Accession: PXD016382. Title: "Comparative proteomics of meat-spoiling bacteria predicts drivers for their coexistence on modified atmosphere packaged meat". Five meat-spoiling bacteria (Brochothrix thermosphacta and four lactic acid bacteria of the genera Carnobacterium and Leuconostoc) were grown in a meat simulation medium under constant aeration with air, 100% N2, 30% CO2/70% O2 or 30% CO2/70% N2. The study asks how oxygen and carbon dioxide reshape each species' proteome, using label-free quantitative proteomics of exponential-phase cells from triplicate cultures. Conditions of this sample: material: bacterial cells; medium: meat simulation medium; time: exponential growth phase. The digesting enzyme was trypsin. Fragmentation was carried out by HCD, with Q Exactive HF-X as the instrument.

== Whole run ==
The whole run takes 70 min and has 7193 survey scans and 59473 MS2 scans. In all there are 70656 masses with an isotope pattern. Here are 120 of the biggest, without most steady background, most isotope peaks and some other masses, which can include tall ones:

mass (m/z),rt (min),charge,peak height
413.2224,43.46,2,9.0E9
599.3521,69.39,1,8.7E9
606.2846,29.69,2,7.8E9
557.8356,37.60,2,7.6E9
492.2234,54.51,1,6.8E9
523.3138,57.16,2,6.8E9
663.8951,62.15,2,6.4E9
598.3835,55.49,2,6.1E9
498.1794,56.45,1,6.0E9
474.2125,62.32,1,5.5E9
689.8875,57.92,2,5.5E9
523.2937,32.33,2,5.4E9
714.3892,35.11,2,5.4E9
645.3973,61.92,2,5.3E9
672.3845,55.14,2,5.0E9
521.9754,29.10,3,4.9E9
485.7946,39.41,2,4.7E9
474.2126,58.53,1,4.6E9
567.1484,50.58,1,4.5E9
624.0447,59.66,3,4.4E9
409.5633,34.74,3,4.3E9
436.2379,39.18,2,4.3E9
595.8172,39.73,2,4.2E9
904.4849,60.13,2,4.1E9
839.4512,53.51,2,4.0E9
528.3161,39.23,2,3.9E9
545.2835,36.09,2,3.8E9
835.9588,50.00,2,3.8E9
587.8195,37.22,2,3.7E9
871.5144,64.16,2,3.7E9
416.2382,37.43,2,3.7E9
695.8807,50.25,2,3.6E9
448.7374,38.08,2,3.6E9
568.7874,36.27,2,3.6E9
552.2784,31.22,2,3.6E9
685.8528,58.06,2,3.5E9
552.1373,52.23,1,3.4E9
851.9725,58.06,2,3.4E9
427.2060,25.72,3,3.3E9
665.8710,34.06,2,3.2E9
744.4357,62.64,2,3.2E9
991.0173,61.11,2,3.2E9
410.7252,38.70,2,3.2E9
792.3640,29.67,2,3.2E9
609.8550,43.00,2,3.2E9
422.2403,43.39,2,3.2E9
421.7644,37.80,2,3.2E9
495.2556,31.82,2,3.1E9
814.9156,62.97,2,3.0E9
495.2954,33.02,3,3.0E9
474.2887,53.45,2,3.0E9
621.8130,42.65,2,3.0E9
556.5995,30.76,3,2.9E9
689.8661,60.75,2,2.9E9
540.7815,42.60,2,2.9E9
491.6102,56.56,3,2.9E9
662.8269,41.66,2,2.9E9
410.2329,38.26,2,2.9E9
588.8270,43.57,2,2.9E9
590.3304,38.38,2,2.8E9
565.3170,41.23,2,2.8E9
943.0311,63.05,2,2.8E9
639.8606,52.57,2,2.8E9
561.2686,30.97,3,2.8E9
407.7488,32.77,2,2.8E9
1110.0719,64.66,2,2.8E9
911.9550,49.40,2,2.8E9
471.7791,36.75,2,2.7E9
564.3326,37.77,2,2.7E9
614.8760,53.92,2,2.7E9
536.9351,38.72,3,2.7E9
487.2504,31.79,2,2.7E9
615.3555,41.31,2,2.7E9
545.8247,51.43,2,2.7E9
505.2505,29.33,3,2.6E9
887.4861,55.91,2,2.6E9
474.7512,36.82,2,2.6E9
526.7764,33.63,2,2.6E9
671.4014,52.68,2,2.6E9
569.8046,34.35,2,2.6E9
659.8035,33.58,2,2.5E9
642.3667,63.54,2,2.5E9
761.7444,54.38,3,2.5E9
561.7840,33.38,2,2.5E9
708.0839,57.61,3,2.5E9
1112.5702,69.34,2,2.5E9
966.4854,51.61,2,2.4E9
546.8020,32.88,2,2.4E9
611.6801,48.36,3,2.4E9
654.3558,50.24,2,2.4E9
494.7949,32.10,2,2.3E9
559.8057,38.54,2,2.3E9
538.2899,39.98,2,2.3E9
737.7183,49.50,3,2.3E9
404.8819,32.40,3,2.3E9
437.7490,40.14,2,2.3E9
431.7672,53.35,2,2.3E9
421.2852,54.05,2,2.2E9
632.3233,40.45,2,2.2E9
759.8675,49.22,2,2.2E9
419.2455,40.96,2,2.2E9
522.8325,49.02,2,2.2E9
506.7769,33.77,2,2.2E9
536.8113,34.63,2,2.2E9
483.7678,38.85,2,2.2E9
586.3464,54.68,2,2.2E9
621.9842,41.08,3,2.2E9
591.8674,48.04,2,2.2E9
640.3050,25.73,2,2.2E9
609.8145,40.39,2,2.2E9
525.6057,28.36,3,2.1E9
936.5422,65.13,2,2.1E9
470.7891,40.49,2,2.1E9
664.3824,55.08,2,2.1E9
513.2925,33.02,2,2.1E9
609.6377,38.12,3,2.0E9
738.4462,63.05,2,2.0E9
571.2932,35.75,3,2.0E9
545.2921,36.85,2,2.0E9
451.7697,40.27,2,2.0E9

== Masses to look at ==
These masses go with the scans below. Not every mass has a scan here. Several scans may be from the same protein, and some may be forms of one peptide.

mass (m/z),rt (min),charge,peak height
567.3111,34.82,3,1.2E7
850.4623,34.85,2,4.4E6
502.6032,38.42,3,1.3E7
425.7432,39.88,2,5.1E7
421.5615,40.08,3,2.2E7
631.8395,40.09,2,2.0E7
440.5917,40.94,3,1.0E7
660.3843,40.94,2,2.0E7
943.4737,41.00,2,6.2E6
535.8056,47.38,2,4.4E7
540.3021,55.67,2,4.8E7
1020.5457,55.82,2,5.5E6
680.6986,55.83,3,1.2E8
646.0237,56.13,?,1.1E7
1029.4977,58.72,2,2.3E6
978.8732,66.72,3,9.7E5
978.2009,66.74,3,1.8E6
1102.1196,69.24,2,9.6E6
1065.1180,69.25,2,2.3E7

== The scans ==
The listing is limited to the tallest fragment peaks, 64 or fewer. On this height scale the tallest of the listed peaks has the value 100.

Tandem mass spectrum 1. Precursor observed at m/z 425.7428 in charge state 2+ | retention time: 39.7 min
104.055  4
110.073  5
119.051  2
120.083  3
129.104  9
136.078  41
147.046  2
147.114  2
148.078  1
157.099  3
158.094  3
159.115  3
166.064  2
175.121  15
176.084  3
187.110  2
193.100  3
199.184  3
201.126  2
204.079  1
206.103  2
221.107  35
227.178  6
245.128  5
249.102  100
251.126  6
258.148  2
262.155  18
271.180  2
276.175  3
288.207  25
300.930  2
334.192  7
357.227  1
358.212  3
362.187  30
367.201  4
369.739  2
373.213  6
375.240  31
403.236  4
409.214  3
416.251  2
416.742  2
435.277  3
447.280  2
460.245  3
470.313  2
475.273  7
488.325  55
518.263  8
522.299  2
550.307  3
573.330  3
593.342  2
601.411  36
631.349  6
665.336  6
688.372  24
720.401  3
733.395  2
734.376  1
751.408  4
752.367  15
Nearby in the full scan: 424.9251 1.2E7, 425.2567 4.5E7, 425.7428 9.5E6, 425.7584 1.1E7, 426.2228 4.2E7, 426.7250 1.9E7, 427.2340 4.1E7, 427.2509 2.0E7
Peak annotations: immonium F = 120.083 | a_2 = 129.104 | b_2 = 157.099 | b_3 = 258.148 | y_7-H2O++ = 367.201 | y_3 = 409.214 | y_4 = 522.299 | y_5 = 593.342 | y_7-H2O = 733.395 | y_7-NH3 = 734.376 | y_7 = 751.408
Proposed sequence: VGTALFKD - strong
Source protein: Pyridoxal phosphate homeostasis protein (CKN69_12120, A0A7Z8G497)
Likely also present: VSDDFLR, 2+, precursor 426.22. Ions: y_1 = 175.121 | b_2 = 187.110 | y_2 = 288.207 | y_3 = 435.277 | y_4 = 550.307 | y_5 = 665.336 | y_6 = 752.367

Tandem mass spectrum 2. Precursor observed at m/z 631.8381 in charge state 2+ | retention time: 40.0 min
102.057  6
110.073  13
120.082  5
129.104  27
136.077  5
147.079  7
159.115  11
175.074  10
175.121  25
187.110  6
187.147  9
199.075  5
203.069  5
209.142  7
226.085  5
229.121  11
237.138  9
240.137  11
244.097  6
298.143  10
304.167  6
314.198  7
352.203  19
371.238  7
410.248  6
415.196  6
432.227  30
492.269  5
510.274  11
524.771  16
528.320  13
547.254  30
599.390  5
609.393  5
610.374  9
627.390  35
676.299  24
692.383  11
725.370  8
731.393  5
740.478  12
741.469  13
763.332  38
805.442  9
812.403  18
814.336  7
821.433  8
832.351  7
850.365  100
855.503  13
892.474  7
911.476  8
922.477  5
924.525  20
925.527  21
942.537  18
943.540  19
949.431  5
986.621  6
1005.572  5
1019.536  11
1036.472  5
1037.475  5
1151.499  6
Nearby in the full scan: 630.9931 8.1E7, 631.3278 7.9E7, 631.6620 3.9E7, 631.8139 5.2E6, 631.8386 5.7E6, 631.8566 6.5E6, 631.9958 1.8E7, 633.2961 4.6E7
Peak annotations: immonium H = 110.073 | immonium F = 120.082 | y_1-H2O = 129.104 | immonium Y = 136.077 | a_2 = 187.147 | b_3 = 352.203 | y_9++ = 524.771 | b_7 = 692.383 | y_6 = 725.370 | y_7 = 812.403 | y_8 = 911.476
Proposed sequence: TIHVSPGNYFK - strong
Source protein: Pur operon repressor (CKN69_09135, A0A5F0MVN6)
Likely also present: KALNTVIDSVSSEDQER, 3+, precursor 630.99. Ions: y_1 = 175.121 | y_2 = 304.167 | y_3 = 432.227 | b_5 = 528.320 | y_4 = 547.254 | b_6 = 627.390 | y_5 = 676.299 | b_7 = 740.478 | y_6 = 763.332 | y_7 = 850.365 | b_8 = 855.503 | b_9 = 942.537 | y_8 = 949.431 | y_9 = 1036.472 | y_10 = 1151.499

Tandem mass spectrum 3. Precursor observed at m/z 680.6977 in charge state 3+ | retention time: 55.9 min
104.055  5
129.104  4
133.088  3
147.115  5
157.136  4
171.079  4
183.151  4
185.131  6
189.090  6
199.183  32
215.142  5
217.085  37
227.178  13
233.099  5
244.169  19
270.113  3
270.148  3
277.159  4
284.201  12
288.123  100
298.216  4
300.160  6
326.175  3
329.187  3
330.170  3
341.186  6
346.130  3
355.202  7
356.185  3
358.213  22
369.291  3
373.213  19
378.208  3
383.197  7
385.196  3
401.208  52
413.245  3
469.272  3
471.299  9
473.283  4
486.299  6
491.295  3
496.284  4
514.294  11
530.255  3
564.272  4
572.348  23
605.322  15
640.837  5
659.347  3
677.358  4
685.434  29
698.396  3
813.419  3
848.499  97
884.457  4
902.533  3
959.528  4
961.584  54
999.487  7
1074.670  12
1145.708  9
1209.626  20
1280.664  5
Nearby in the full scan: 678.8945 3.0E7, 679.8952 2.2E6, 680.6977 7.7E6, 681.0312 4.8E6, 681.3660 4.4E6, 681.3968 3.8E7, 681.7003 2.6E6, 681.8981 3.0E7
Peak annotations: immonium M = 104.055 | y_1-H2O = 129.104 | y_1 = 147.115 | a_2 = 199.183 | b_2 = 227.178 | b_3 = 284.201 | y_6-NH3++ = 341.186 | y_11++ = 605.322 | y_12++ = 640.837 | y_6 = 698.396 | y_7 = 813.419 | y_8 = 884.457 | y_9 = 999.487 | y_11 = 1209.626 | y_12 = 1280.664
Proposed sequence: IIGLMTMAPIDADEATIHK - very strong
Source protein: Pyridoxal phosphate homeostasis protein (CKN69_12120, A0A7Z8G497)
Likely also present: TDALIYLTINPK, 2+, precursor 681.40. Ions: b_2 = 217.085 | y_2 = 244.169 | b_3 = 288.123 | y_3 = 358.213 | b_4 = 401.208 | y_4 = 471.299 | b_5 = 514.294 | y_5 = 572.348 | b_6 = 677.358 | y_6 = 685.434 | y_7 = 848.499 | y_8 = 961.584 | y_9 = 1074.670 | y_10 = 1145.708

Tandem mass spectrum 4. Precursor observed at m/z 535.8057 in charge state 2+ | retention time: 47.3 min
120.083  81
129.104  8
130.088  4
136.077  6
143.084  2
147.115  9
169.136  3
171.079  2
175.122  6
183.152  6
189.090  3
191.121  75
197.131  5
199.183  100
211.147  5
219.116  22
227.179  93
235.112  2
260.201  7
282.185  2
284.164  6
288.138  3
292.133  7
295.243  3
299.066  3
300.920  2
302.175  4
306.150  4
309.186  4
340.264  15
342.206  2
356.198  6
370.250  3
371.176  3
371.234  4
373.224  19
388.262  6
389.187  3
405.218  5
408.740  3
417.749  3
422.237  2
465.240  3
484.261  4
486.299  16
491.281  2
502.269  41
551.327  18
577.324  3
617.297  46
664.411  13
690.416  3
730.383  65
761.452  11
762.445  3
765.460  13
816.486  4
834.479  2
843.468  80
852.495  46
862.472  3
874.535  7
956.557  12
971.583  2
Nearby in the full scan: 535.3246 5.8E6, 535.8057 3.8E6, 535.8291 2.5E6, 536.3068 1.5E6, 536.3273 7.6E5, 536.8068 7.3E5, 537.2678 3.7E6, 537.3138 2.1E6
Peak annotations: immonium F = 120.083 | y_1-H2O = 129.104 | y_1-NH3 = 130.088 | immonium Y = 136.077 | y_1 = 147.115 | a_2 = 191.121 | b_2 = 219.116 | y_2 = 260.201 | internal-STL-H2O = 284.164 | b_3-H2O = 288.138 | internal-STL = 302.175 | b_3 = 306.150 | y_3-H2O = 370.250 | y_3-NH3 = 371.234 | y_3 = 388.262 | b_4-H2O = 389.187 | internal-LYQ = 405.218 | y_7-H2O++ = 417.749 | internal-STLY = 465.240 | y_8-H2O++ = 491.281 | b_5-H2O = 502.269 | y_4 = 551.327 | y_5 = 664.411 | y_6 = 765.460 | y_7-H2O = 834.479 | y_7 = 852.495
Proposed sequence: AFSTLYQLK - very strong
Source protein: Pyridoxal phosphate homeostasis protein (CKN69_12120, A0A7Z8G497)
Likely also present: ILILDEPTR, 2+, precursor 535.32. Ions: y_1 = 175.122 | b_2 = 227.179 | b_3 = 340.264 | y_3 = 373.224 | y_5 = 617.297 | y_6 = 730.383 | y_7 = 843.468 | y_8 = 956.557

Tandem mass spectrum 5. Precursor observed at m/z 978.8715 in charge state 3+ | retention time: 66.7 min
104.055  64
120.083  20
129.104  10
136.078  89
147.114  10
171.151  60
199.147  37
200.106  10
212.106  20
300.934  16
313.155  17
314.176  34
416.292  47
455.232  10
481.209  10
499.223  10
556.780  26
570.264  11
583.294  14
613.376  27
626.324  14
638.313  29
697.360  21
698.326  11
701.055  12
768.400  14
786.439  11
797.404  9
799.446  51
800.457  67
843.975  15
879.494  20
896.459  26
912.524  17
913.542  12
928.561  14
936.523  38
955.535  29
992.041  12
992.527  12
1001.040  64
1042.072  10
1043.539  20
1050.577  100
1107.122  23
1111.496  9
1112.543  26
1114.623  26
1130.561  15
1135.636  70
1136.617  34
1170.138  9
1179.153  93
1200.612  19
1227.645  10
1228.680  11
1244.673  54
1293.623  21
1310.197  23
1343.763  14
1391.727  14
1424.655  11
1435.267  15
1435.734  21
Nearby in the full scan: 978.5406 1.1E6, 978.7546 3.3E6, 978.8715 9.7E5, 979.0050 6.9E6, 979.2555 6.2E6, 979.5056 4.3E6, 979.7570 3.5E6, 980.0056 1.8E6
Peak annotations: immonium Y = 136.078 | y_5 = 613.376 | y_7 = 799.446 | b_16++ = 896.459 | y_8 = 912.524 | b_8 = 955.535 | y_11 = 1227.645 | y_22-H2O++ = 1228.680
Proposed sequence: LSEQDRLLPGGYVYLSDLLGEPDILR isolated at M+3 - weak
Source protein: Pur operon repressor (CKN69_09135, A0A5F0MVN6), if the peptide is right

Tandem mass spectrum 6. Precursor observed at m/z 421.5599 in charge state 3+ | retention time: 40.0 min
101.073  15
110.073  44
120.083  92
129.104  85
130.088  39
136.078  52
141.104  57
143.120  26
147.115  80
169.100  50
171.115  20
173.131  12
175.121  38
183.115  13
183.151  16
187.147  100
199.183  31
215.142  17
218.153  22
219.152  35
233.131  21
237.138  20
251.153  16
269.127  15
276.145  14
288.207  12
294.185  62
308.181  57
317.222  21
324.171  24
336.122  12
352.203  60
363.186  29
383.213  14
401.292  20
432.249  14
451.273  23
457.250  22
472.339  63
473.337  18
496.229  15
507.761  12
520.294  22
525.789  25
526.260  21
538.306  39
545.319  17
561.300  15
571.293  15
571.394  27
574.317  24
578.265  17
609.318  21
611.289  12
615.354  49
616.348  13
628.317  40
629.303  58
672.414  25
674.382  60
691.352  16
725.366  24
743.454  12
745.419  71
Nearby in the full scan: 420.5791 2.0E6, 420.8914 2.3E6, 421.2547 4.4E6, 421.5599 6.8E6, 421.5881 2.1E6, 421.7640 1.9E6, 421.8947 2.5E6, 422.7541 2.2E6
Peak annotations: immonium H = 110.073 | immonium F = 120.083 | y_1-H2O = 129.104 | y_1-NH3 = 130.088 | immonium Y = 136.078 | y_1 = 147.115 | a_2 = 187.147 | b_2 = 215.142 | internal-PGN = 269.127 | y_2 = 294.185 | internal-HVS = 324.171 | b_3 = 352.203 | y_6++ = 363.186 | b_4 = 451.273 | y_3 = 457.250 | b_5-H2O = 520.294 | b_5 = 538.306 | y_4 = 571.293 | y_5-NH3 = 611.289 | y_5 = 628.317 | y_6 = 725.366
Proposed sequence: TIHVSPGNYFK - very strong
Source protein: Pur operon repressor (CKN69_09135, A0A5F0MVN6)

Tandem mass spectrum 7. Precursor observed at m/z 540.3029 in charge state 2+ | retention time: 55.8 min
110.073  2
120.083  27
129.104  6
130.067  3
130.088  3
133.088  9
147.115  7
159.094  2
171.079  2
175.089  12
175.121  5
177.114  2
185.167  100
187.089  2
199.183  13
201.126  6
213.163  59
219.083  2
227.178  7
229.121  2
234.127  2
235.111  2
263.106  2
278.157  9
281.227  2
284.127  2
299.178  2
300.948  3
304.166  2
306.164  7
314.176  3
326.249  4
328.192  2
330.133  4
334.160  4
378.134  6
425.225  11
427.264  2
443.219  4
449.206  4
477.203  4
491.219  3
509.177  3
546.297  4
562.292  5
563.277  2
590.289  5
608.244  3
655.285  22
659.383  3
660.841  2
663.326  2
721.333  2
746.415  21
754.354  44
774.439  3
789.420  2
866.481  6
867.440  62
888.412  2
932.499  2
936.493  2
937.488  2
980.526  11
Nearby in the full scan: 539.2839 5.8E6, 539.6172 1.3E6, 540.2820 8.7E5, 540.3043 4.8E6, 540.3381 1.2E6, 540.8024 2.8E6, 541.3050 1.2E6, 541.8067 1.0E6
Peak annotations: immonium F = 120.083 | y_1-H2O = 129.104 | y_1-NH3 = 130.088 | y_1 = 147.115 | a_2 = 185.167 | internal-LI-CO = 199.183 | b_2 = 213.163 | internal-LI = 227.178 | internal-DF-CO = 235.111 | internal-DF = 263.106 | y_2 = 278.157 | b_3 = 326.249 | internal-IVD = 328.192 | internal-VDD = 330.133 | internal-DDF = 378.134 | y_3 = 425.225 | internal-IVDD = 443.219 | internal-VDDF = 477.203 | internal-DDFM = 509.177 | y_5 = 655.285 | y_6 = 754.354 | y_7 = 867.440 | y_8 = 980.526
Proposed sequence: VLIVDDFMK - very strong
Source protein: Pur operon repressor (CKN69_09135, A0A5F0MVN6)

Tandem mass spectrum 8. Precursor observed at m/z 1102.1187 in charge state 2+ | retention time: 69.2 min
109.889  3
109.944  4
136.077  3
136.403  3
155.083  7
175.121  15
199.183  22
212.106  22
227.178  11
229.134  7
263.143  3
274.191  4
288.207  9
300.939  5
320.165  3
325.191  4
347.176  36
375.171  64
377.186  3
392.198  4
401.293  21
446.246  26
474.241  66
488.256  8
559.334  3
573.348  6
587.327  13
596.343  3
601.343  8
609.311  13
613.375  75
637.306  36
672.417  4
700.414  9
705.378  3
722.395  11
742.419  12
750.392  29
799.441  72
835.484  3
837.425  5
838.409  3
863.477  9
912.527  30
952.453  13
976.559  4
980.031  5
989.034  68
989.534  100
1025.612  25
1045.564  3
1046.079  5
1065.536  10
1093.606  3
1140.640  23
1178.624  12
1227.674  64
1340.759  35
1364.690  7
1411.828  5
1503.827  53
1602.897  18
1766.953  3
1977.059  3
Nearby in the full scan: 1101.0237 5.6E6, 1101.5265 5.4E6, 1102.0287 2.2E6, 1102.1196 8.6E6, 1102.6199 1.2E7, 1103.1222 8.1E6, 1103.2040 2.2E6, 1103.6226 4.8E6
Peak annotations: immonium Y = 136.077 | internal-PG = 155.083 | y_1 = 175.121 | a_2 = 199.183 | internal-PGG = 212.106 | b_2 = 227.178 | internal-YV = 263.143 | y_2 = 288.207 | internal-GYV = 320.165 | internal-LPGG = 325.191 | internal-PGGY = 375.171 | internal-GGYV = 377.186 | y_3 = 401.293 | internal-PGGYV = 474.241 | a_6 = 573.348 | y_5-NH3 = 596.343 | b_6 = 601.343 | y_5 = 613.375 | internal-PGGYVY = 637.306 | a_7 = 672.417 | b_7 = 700.414 | y_6 = 742.419 | y_7 = 799.441 | a_8 = 835.484 | b_8 = 863.477 | y_8 = 912.527 | b_9 = 976.559 | y_18-H2O++ = 980.031 | y_18++ = 989.034 | y_18++ M+1 = 989.534 | y_9 = 1025.612 | parent-NH3++ = 1093.606 | y_10 = 1140.640 | b_11 = 1178.624 | y_11 = 1227.674 | y_12 = 1340.759 | y_13 = 1503.827 | y_14 = 1602.897 | y_18 = 1977.059
Proposed sequence: LLPGGYVYLSDLLGEPDILR - very strong
Source protein: Pur operon repressor (CKN69_09135, A0A5F0MVN6)

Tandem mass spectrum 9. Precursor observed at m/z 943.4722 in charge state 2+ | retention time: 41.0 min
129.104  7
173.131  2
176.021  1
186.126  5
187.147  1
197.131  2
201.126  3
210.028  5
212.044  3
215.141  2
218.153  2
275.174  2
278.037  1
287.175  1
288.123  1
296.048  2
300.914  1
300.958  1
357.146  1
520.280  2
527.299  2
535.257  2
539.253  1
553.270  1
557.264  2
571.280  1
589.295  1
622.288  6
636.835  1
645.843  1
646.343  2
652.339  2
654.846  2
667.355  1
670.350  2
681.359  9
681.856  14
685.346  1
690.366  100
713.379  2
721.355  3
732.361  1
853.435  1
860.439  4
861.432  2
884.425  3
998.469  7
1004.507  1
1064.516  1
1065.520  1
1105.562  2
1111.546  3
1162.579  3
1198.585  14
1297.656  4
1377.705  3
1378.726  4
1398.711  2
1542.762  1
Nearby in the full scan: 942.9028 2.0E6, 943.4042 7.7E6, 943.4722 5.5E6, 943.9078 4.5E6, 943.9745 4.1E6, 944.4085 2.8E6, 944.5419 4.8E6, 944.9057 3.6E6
Peak annotations: a_2 = 187.147 | b_2-H2O = 197.131 | b_2 = 215.141 | internal-TEG = 288.123 | y_5 = 535.257 | b_6-H2O = 571.280 | b_6 = 589.295 | y_6 = 622.288 | b_7-H2O = 670.350 | y_7 = 721.355 | y_8 = 884.425 | y_9 = 998.469 | y_10 = 1111.546 | y_11 = 1198.585 | y_12 = 1297.656 | y_13 = 1398.711 | y_15 = 1542.762
Proposed sequence: ITEGSTVSINYVSGSSER - very strong
Source protein: Pur operon repressor (CKN69_09135, A0A5F0MVN6)

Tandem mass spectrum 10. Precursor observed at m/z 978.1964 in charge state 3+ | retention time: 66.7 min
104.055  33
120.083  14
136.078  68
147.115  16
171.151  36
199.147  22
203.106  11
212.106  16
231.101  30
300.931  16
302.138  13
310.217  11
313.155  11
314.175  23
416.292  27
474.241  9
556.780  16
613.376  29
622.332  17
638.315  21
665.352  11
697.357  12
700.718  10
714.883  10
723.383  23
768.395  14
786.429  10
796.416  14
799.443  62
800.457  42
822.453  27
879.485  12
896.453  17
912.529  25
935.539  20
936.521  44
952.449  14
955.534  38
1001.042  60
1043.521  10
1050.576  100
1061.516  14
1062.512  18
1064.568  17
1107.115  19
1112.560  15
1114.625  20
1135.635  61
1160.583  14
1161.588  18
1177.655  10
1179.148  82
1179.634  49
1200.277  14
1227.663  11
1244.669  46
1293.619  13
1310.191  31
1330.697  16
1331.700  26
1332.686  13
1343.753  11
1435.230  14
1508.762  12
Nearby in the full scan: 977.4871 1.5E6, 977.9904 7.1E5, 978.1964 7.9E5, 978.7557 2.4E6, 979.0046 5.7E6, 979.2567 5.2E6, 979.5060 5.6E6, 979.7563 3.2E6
Peak annotations: immonium Y = 136.078 | y_5 = 613.376 | b_12++ = 665.352 | b_13++ = 714.883 | b_14++ = 796.416 | y_7 = 799.443 | y_8 = 912.529 | b_8 = 955.534 | y_11 = 1227.663
Proposed sequence: LSEQDRLLPGGYVYLSDLLGEPDILR isolated at M+1 - strong
Source protein: Pur operon repressor (CKN69_09135, A0A5F0MVN6)

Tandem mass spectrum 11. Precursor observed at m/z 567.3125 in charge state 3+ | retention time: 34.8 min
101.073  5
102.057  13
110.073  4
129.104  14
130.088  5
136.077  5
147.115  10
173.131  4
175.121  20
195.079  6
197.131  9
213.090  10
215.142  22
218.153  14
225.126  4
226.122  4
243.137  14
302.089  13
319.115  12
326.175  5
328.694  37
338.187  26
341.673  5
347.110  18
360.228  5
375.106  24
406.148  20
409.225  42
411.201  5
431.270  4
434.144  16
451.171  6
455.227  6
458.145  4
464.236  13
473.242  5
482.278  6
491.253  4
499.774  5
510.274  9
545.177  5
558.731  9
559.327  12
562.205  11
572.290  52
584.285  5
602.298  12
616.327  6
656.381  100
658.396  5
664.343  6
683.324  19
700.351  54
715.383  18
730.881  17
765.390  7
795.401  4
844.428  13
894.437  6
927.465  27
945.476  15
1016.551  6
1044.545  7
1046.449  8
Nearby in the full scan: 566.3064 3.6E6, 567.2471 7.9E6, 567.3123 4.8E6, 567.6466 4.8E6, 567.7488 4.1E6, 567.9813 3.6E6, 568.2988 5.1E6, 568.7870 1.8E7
Peak annotations: a_1 = 102.057 | y_1-H2O = 129.104 | y_1-NH3 = 130.088 | y_1 = 147.115 | internal-PGA = 226.122 | y_8++ = 328.694 | y_4 = 360.228 | internal-PGAAGG = 411.201 | y_5 = 431.270 | b_9-H2O++ = 464.236 | b_9++ = 473.242 | y_7 = 559.327 | b_6-H2O = 584.285 | b_6 = 602.298 | y_8 = 656.381 | b_7 = 715.383 | b_8 = 844.428 | b_9-H2O = 927.465 | b_9 = 945.476 | a_10 = 1016.551 | b_10 = 1044.545
Proposed sequence: ERGTGTLETVPGAAGGVK - strong
Source protein: Pur operon repressor (CKN69_09135, A0A5F0MVN6)

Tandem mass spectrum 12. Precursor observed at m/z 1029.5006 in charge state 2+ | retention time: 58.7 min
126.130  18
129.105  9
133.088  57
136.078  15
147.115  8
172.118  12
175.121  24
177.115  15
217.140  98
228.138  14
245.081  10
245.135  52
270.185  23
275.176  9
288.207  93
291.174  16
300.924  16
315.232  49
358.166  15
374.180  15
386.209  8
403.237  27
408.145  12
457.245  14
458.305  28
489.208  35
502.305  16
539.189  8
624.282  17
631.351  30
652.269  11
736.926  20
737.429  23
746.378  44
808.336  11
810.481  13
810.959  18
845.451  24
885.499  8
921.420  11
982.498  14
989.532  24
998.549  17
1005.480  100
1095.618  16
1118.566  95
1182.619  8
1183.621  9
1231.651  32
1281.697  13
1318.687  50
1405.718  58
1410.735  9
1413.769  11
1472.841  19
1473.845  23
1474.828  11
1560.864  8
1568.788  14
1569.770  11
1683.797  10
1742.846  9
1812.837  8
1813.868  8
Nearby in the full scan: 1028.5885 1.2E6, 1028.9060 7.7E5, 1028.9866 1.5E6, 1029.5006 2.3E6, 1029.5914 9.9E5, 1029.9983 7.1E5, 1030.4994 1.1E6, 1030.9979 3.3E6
Peak annotations: immonium Y = 136.078 | y_1 = 175.121 | a_2 = 217.140 | internal-ED = 245.081 | b_2 = 245.135 | y_2 = 288.207 | internal-IED = 358.166 | b_3 = 374.180 | y_3-NH3 = 386.209 | y_3 = 403.237 | internal-EDY = 408.145 | b_4 = 489.208 | y_4 = 502.305 | a_5 = 624.282 | y_5 = 631.351 | b_5 = 652.269 | y_6 = 746.378 | b_7-H2O = 808.336 | y_7 = 845.451 | b_8-H2O = 921.420 | y_8 = 1005.480 | y_9 = 1118.566 | y_10 = 1231.651 | y_11 = 1318.687 | y_12 = 1405.718 | y_13 = 1568.788
Proposed sequence: MIEDYSSLLC(cam)VDEVDIR isolated at M+1 - very strong
Source protein: Pur operon repressor (CKN69_09135, A0A5F0MVN6)

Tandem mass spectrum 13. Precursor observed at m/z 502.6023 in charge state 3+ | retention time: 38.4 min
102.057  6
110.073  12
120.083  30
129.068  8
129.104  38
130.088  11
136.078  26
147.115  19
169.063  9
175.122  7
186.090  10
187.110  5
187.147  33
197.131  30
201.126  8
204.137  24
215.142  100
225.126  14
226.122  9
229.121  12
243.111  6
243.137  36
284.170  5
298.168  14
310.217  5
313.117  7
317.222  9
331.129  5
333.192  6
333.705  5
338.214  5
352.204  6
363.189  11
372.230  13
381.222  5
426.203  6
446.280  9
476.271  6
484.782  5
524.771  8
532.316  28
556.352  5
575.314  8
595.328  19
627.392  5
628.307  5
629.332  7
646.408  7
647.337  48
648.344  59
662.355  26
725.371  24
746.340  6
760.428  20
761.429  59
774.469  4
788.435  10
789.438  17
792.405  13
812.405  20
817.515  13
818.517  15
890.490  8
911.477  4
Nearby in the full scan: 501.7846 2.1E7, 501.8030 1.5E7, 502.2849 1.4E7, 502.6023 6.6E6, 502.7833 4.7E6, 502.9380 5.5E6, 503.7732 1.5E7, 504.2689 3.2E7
Against scan 2, this peptide measures about 243.12 Da heavier. Recurring here: scan 2's y_6, y_7, y_8 and y_9++. Shifted by that mass: scan 2's b_3 to 595.328 (b_5 here).
Peak annotations: immonium H = 110.073 | immonium F = 120.083 | y_1-H2O = 129.104 | y_1-NH3 = 130.088 | immonium Y = 136.078 | y_1 = 147.115 | b_2-H2O = 226.122 | b_5++ = 298.168 | internal-TIH = 352.204 | y_6++ = 363.189 | y_9++ = 524.771 | b_5 = 595.328 | y_6 = 725.371 | y_7 = 812.405 | y_8 = 911.477
Proposed sequence: DKTIHVSPGNYFK - very strong
Source protein: Pur operon repressor (CKN69_09135, A0A5F0MVN6)

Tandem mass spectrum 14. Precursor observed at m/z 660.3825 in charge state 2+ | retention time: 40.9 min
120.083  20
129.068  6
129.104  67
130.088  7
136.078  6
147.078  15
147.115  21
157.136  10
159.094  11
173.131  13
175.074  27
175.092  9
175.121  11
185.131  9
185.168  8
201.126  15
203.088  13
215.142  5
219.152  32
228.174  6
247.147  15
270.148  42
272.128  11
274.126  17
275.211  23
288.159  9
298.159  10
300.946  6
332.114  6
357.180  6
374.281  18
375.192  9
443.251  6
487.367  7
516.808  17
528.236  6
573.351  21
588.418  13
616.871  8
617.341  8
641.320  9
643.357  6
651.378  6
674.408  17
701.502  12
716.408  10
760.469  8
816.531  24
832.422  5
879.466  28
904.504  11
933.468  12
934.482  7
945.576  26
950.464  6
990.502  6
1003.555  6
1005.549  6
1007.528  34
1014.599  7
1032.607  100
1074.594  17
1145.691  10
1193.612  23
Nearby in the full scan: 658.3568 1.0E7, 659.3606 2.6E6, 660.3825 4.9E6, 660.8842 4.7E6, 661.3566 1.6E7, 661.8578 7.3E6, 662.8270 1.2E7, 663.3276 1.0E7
Peak annotations: y_1-H2O = 129.104 | y_1-NH3 = 130.088 | a_2 = 147.078 | y_1 = 147.115 | internal-SI-CO = 173.131 | b_2 = 175.074 | internal-SI = 201.126 | internal-LT = 215.142 | internal-VK = 228.174 | b_3-H2O = 270.148 | y_2 = 275.211 | b_3 = 288.159 | internal-SED = 332.114 | b_4-H2O = 357.180 | y_3 = 374.281 | b_4 = 375.192 | y_4 = 487.367 | y_9++ = 516.808 | y_10++ = 573.351 | y_5 = 588.418 | y_11++ = 616.871 | parent-H2O++ = 651.378 | y_6 = 701.502 | y_7 = 816.531 | y_8 = 945.576 | y_9-H2O = 1014.599 | y_9 = 1032.607 | y_10 = 1145.691
Proposed sequence: SSISEDLTIVKK - very strong
Source protein: Pur operon repressor (CKN69_09135, A0A5F0MVN6)
Likely also present: KWQYVEEIAR, 2+, precursor 661.35. Ions: y_1 = 175.121 | y_6 = 716.408 | y_7 = 879.466 | y_8 = 1007.528 | y_9 = 1193.612

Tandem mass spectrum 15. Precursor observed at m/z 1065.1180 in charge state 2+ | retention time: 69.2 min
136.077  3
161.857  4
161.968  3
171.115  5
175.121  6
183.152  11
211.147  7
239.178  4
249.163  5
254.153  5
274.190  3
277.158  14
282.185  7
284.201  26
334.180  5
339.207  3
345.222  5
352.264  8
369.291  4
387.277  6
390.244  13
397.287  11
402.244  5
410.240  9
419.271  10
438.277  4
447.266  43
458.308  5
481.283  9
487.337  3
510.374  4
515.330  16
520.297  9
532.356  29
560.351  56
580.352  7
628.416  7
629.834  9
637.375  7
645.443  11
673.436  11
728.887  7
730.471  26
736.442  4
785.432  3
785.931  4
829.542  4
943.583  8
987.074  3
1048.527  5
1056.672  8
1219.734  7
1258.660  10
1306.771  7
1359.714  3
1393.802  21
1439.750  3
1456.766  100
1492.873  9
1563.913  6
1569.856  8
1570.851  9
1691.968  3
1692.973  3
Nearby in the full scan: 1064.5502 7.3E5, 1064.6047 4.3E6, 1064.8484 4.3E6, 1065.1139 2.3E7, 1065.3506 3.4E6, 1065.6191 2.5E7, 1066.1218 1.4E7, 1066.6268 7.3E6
Peak annotations: immonium Y = 136.077 | y_1 = 175.121 | b_3 = 254.153 | y_2 = 274.190 | internal-PIA = 282.185 | y_3 = 387.277 | b_5 = 438.277 | internal-PIAQA = 481.283 | internal-PIAQAV = 580.352 | b_7 = 637.375 | y_6 = 730.471 | b_8 = 736.442 | y_7 = 829.542 | y_8 = 943.583 | y_18++ = 987.074 | y_9 = 1056.672 | y_10 = 1219.734 | y_11 = 1306.771 | y_12 = 1393.802 | y_13 = 1492.873 | y_14 = 1563.913 | y_15 = 1691.968 | y_15 M+1 = 1692.973
Proposed sequence: GVPIAQAVSSYLNVPFVIVR - strong
Source protein: Pur operon repressor (CKN69_09135, A0A5F0MVN6)
Likely also present: GILYLIPTPIGNLEDMTLR, 2+, precursor 1065.10. Ions: b_2 = 171.115 | b_3 = 284.201 | b_4 = 447.266 | y_4 = 520.297 | b_5 = 560.351 | b_6 = 673.436 | y_9 = 1048.527 | y_11 = 1258.660 | y_12 = 1359.714 | y_13 = 1456.766 | y_14 = 1569.856

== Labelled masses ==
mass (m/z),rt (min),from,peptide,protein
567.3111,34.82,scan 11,ERGTGTLETVPGAAGGVK,Pur operon repressor (A0A5F0MVN6)
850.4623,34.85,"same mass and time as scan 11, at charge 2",ERGTGTLETVPGAAGGVK,Pur operon repressor (A0A5F0MVN6)
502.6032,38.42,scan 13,DKTIHVSPGNYFK,Pur operon repressor (A0A5F0MVN6)
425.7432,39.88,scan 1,VGTALFKD,Pyridoxal phosphate homeostasis protein (A0A7Z8G497)
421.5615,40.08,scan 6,TIHVSPGNYFK,Pur operon repressor (A0A5F0MVN6)
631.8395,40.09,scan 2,TIHVSPGNYFK,Pur operon repressor (A0A5F0MVN6)
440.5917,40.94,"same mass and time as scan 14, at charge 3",SSISEDLTIVKK,Pur operon repressor (A0A5F0MVN6)
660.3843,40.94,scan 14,SSISEDLTIVKK,Pur operon repressor (A0A5F0MVN6)
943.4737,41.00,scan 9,ITEGSTVSINYVSGSSER,Pur operon repressor (A0A5F0MVN6)
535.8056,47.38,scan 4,AFSTLYQLK,Pyridoxal phosphate homeostasis protein (A0A7Z8G497)
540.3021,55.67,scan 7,VLIVDDFMK,Pur operon repressor (A0A5F0MVN6)
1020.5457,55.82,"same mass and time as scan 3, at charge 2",IIGLMTMAPIDADEATIHK,Pyridoxal phosphate homeostasis protein (A0A7Z8G497)
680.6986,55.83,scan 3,IIGLMTMAPIDADEATIHK,Pyridoxal phosphate homeostasis protein (A0A7Z8G497)
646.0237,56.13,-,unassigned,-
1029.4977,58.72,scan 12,MIEDYSSLLC(cam)VDEVDIR isolated at M+1,Pur operon repressor (A0A5F0MVN6)
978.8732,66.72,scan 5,LSEQDRLLPGGYVYLSDLLGEPDILR isolated at M+3 (uncertain),"Pur operon repressor (A0A5F0MVN6), if the peptide is right"
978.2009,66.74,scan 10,LSEQDRLLPGGYVYLSDLLGEPDILR isolated at M+1,Pur operon repressor (A0A5F0MVN6)
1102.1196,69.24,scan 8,LLPGGYVYLSDLLGEPDILR,Pur operon repressor (A0A5F0MVN6)
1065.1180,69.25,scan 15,GVPIAQAVSSYLNVPFVIVR,Pur operon repressor (A0A5F0MVN6)

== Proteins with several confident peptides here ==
- Scans 1, 3 and 4: 3 peptides of Pyridoxal phosphate homeostasis protein (CKN69_12120, A0A7Z8G497). These scans cover residues 153-180 and 217-224 of its 224 residues.
- Scans 2, 6, 7, 8, 9, 10, 11, 12, 13, 14 and 15: 10 peptides of Pur operon repressor (CKN69_09135, A0A5F0MVN6). These scans cover residues 38-49, 53-70, 91-116, 141-160, 165-182, 199-207 and 242-271 of its 271 residues. Scan 5 may belong here too.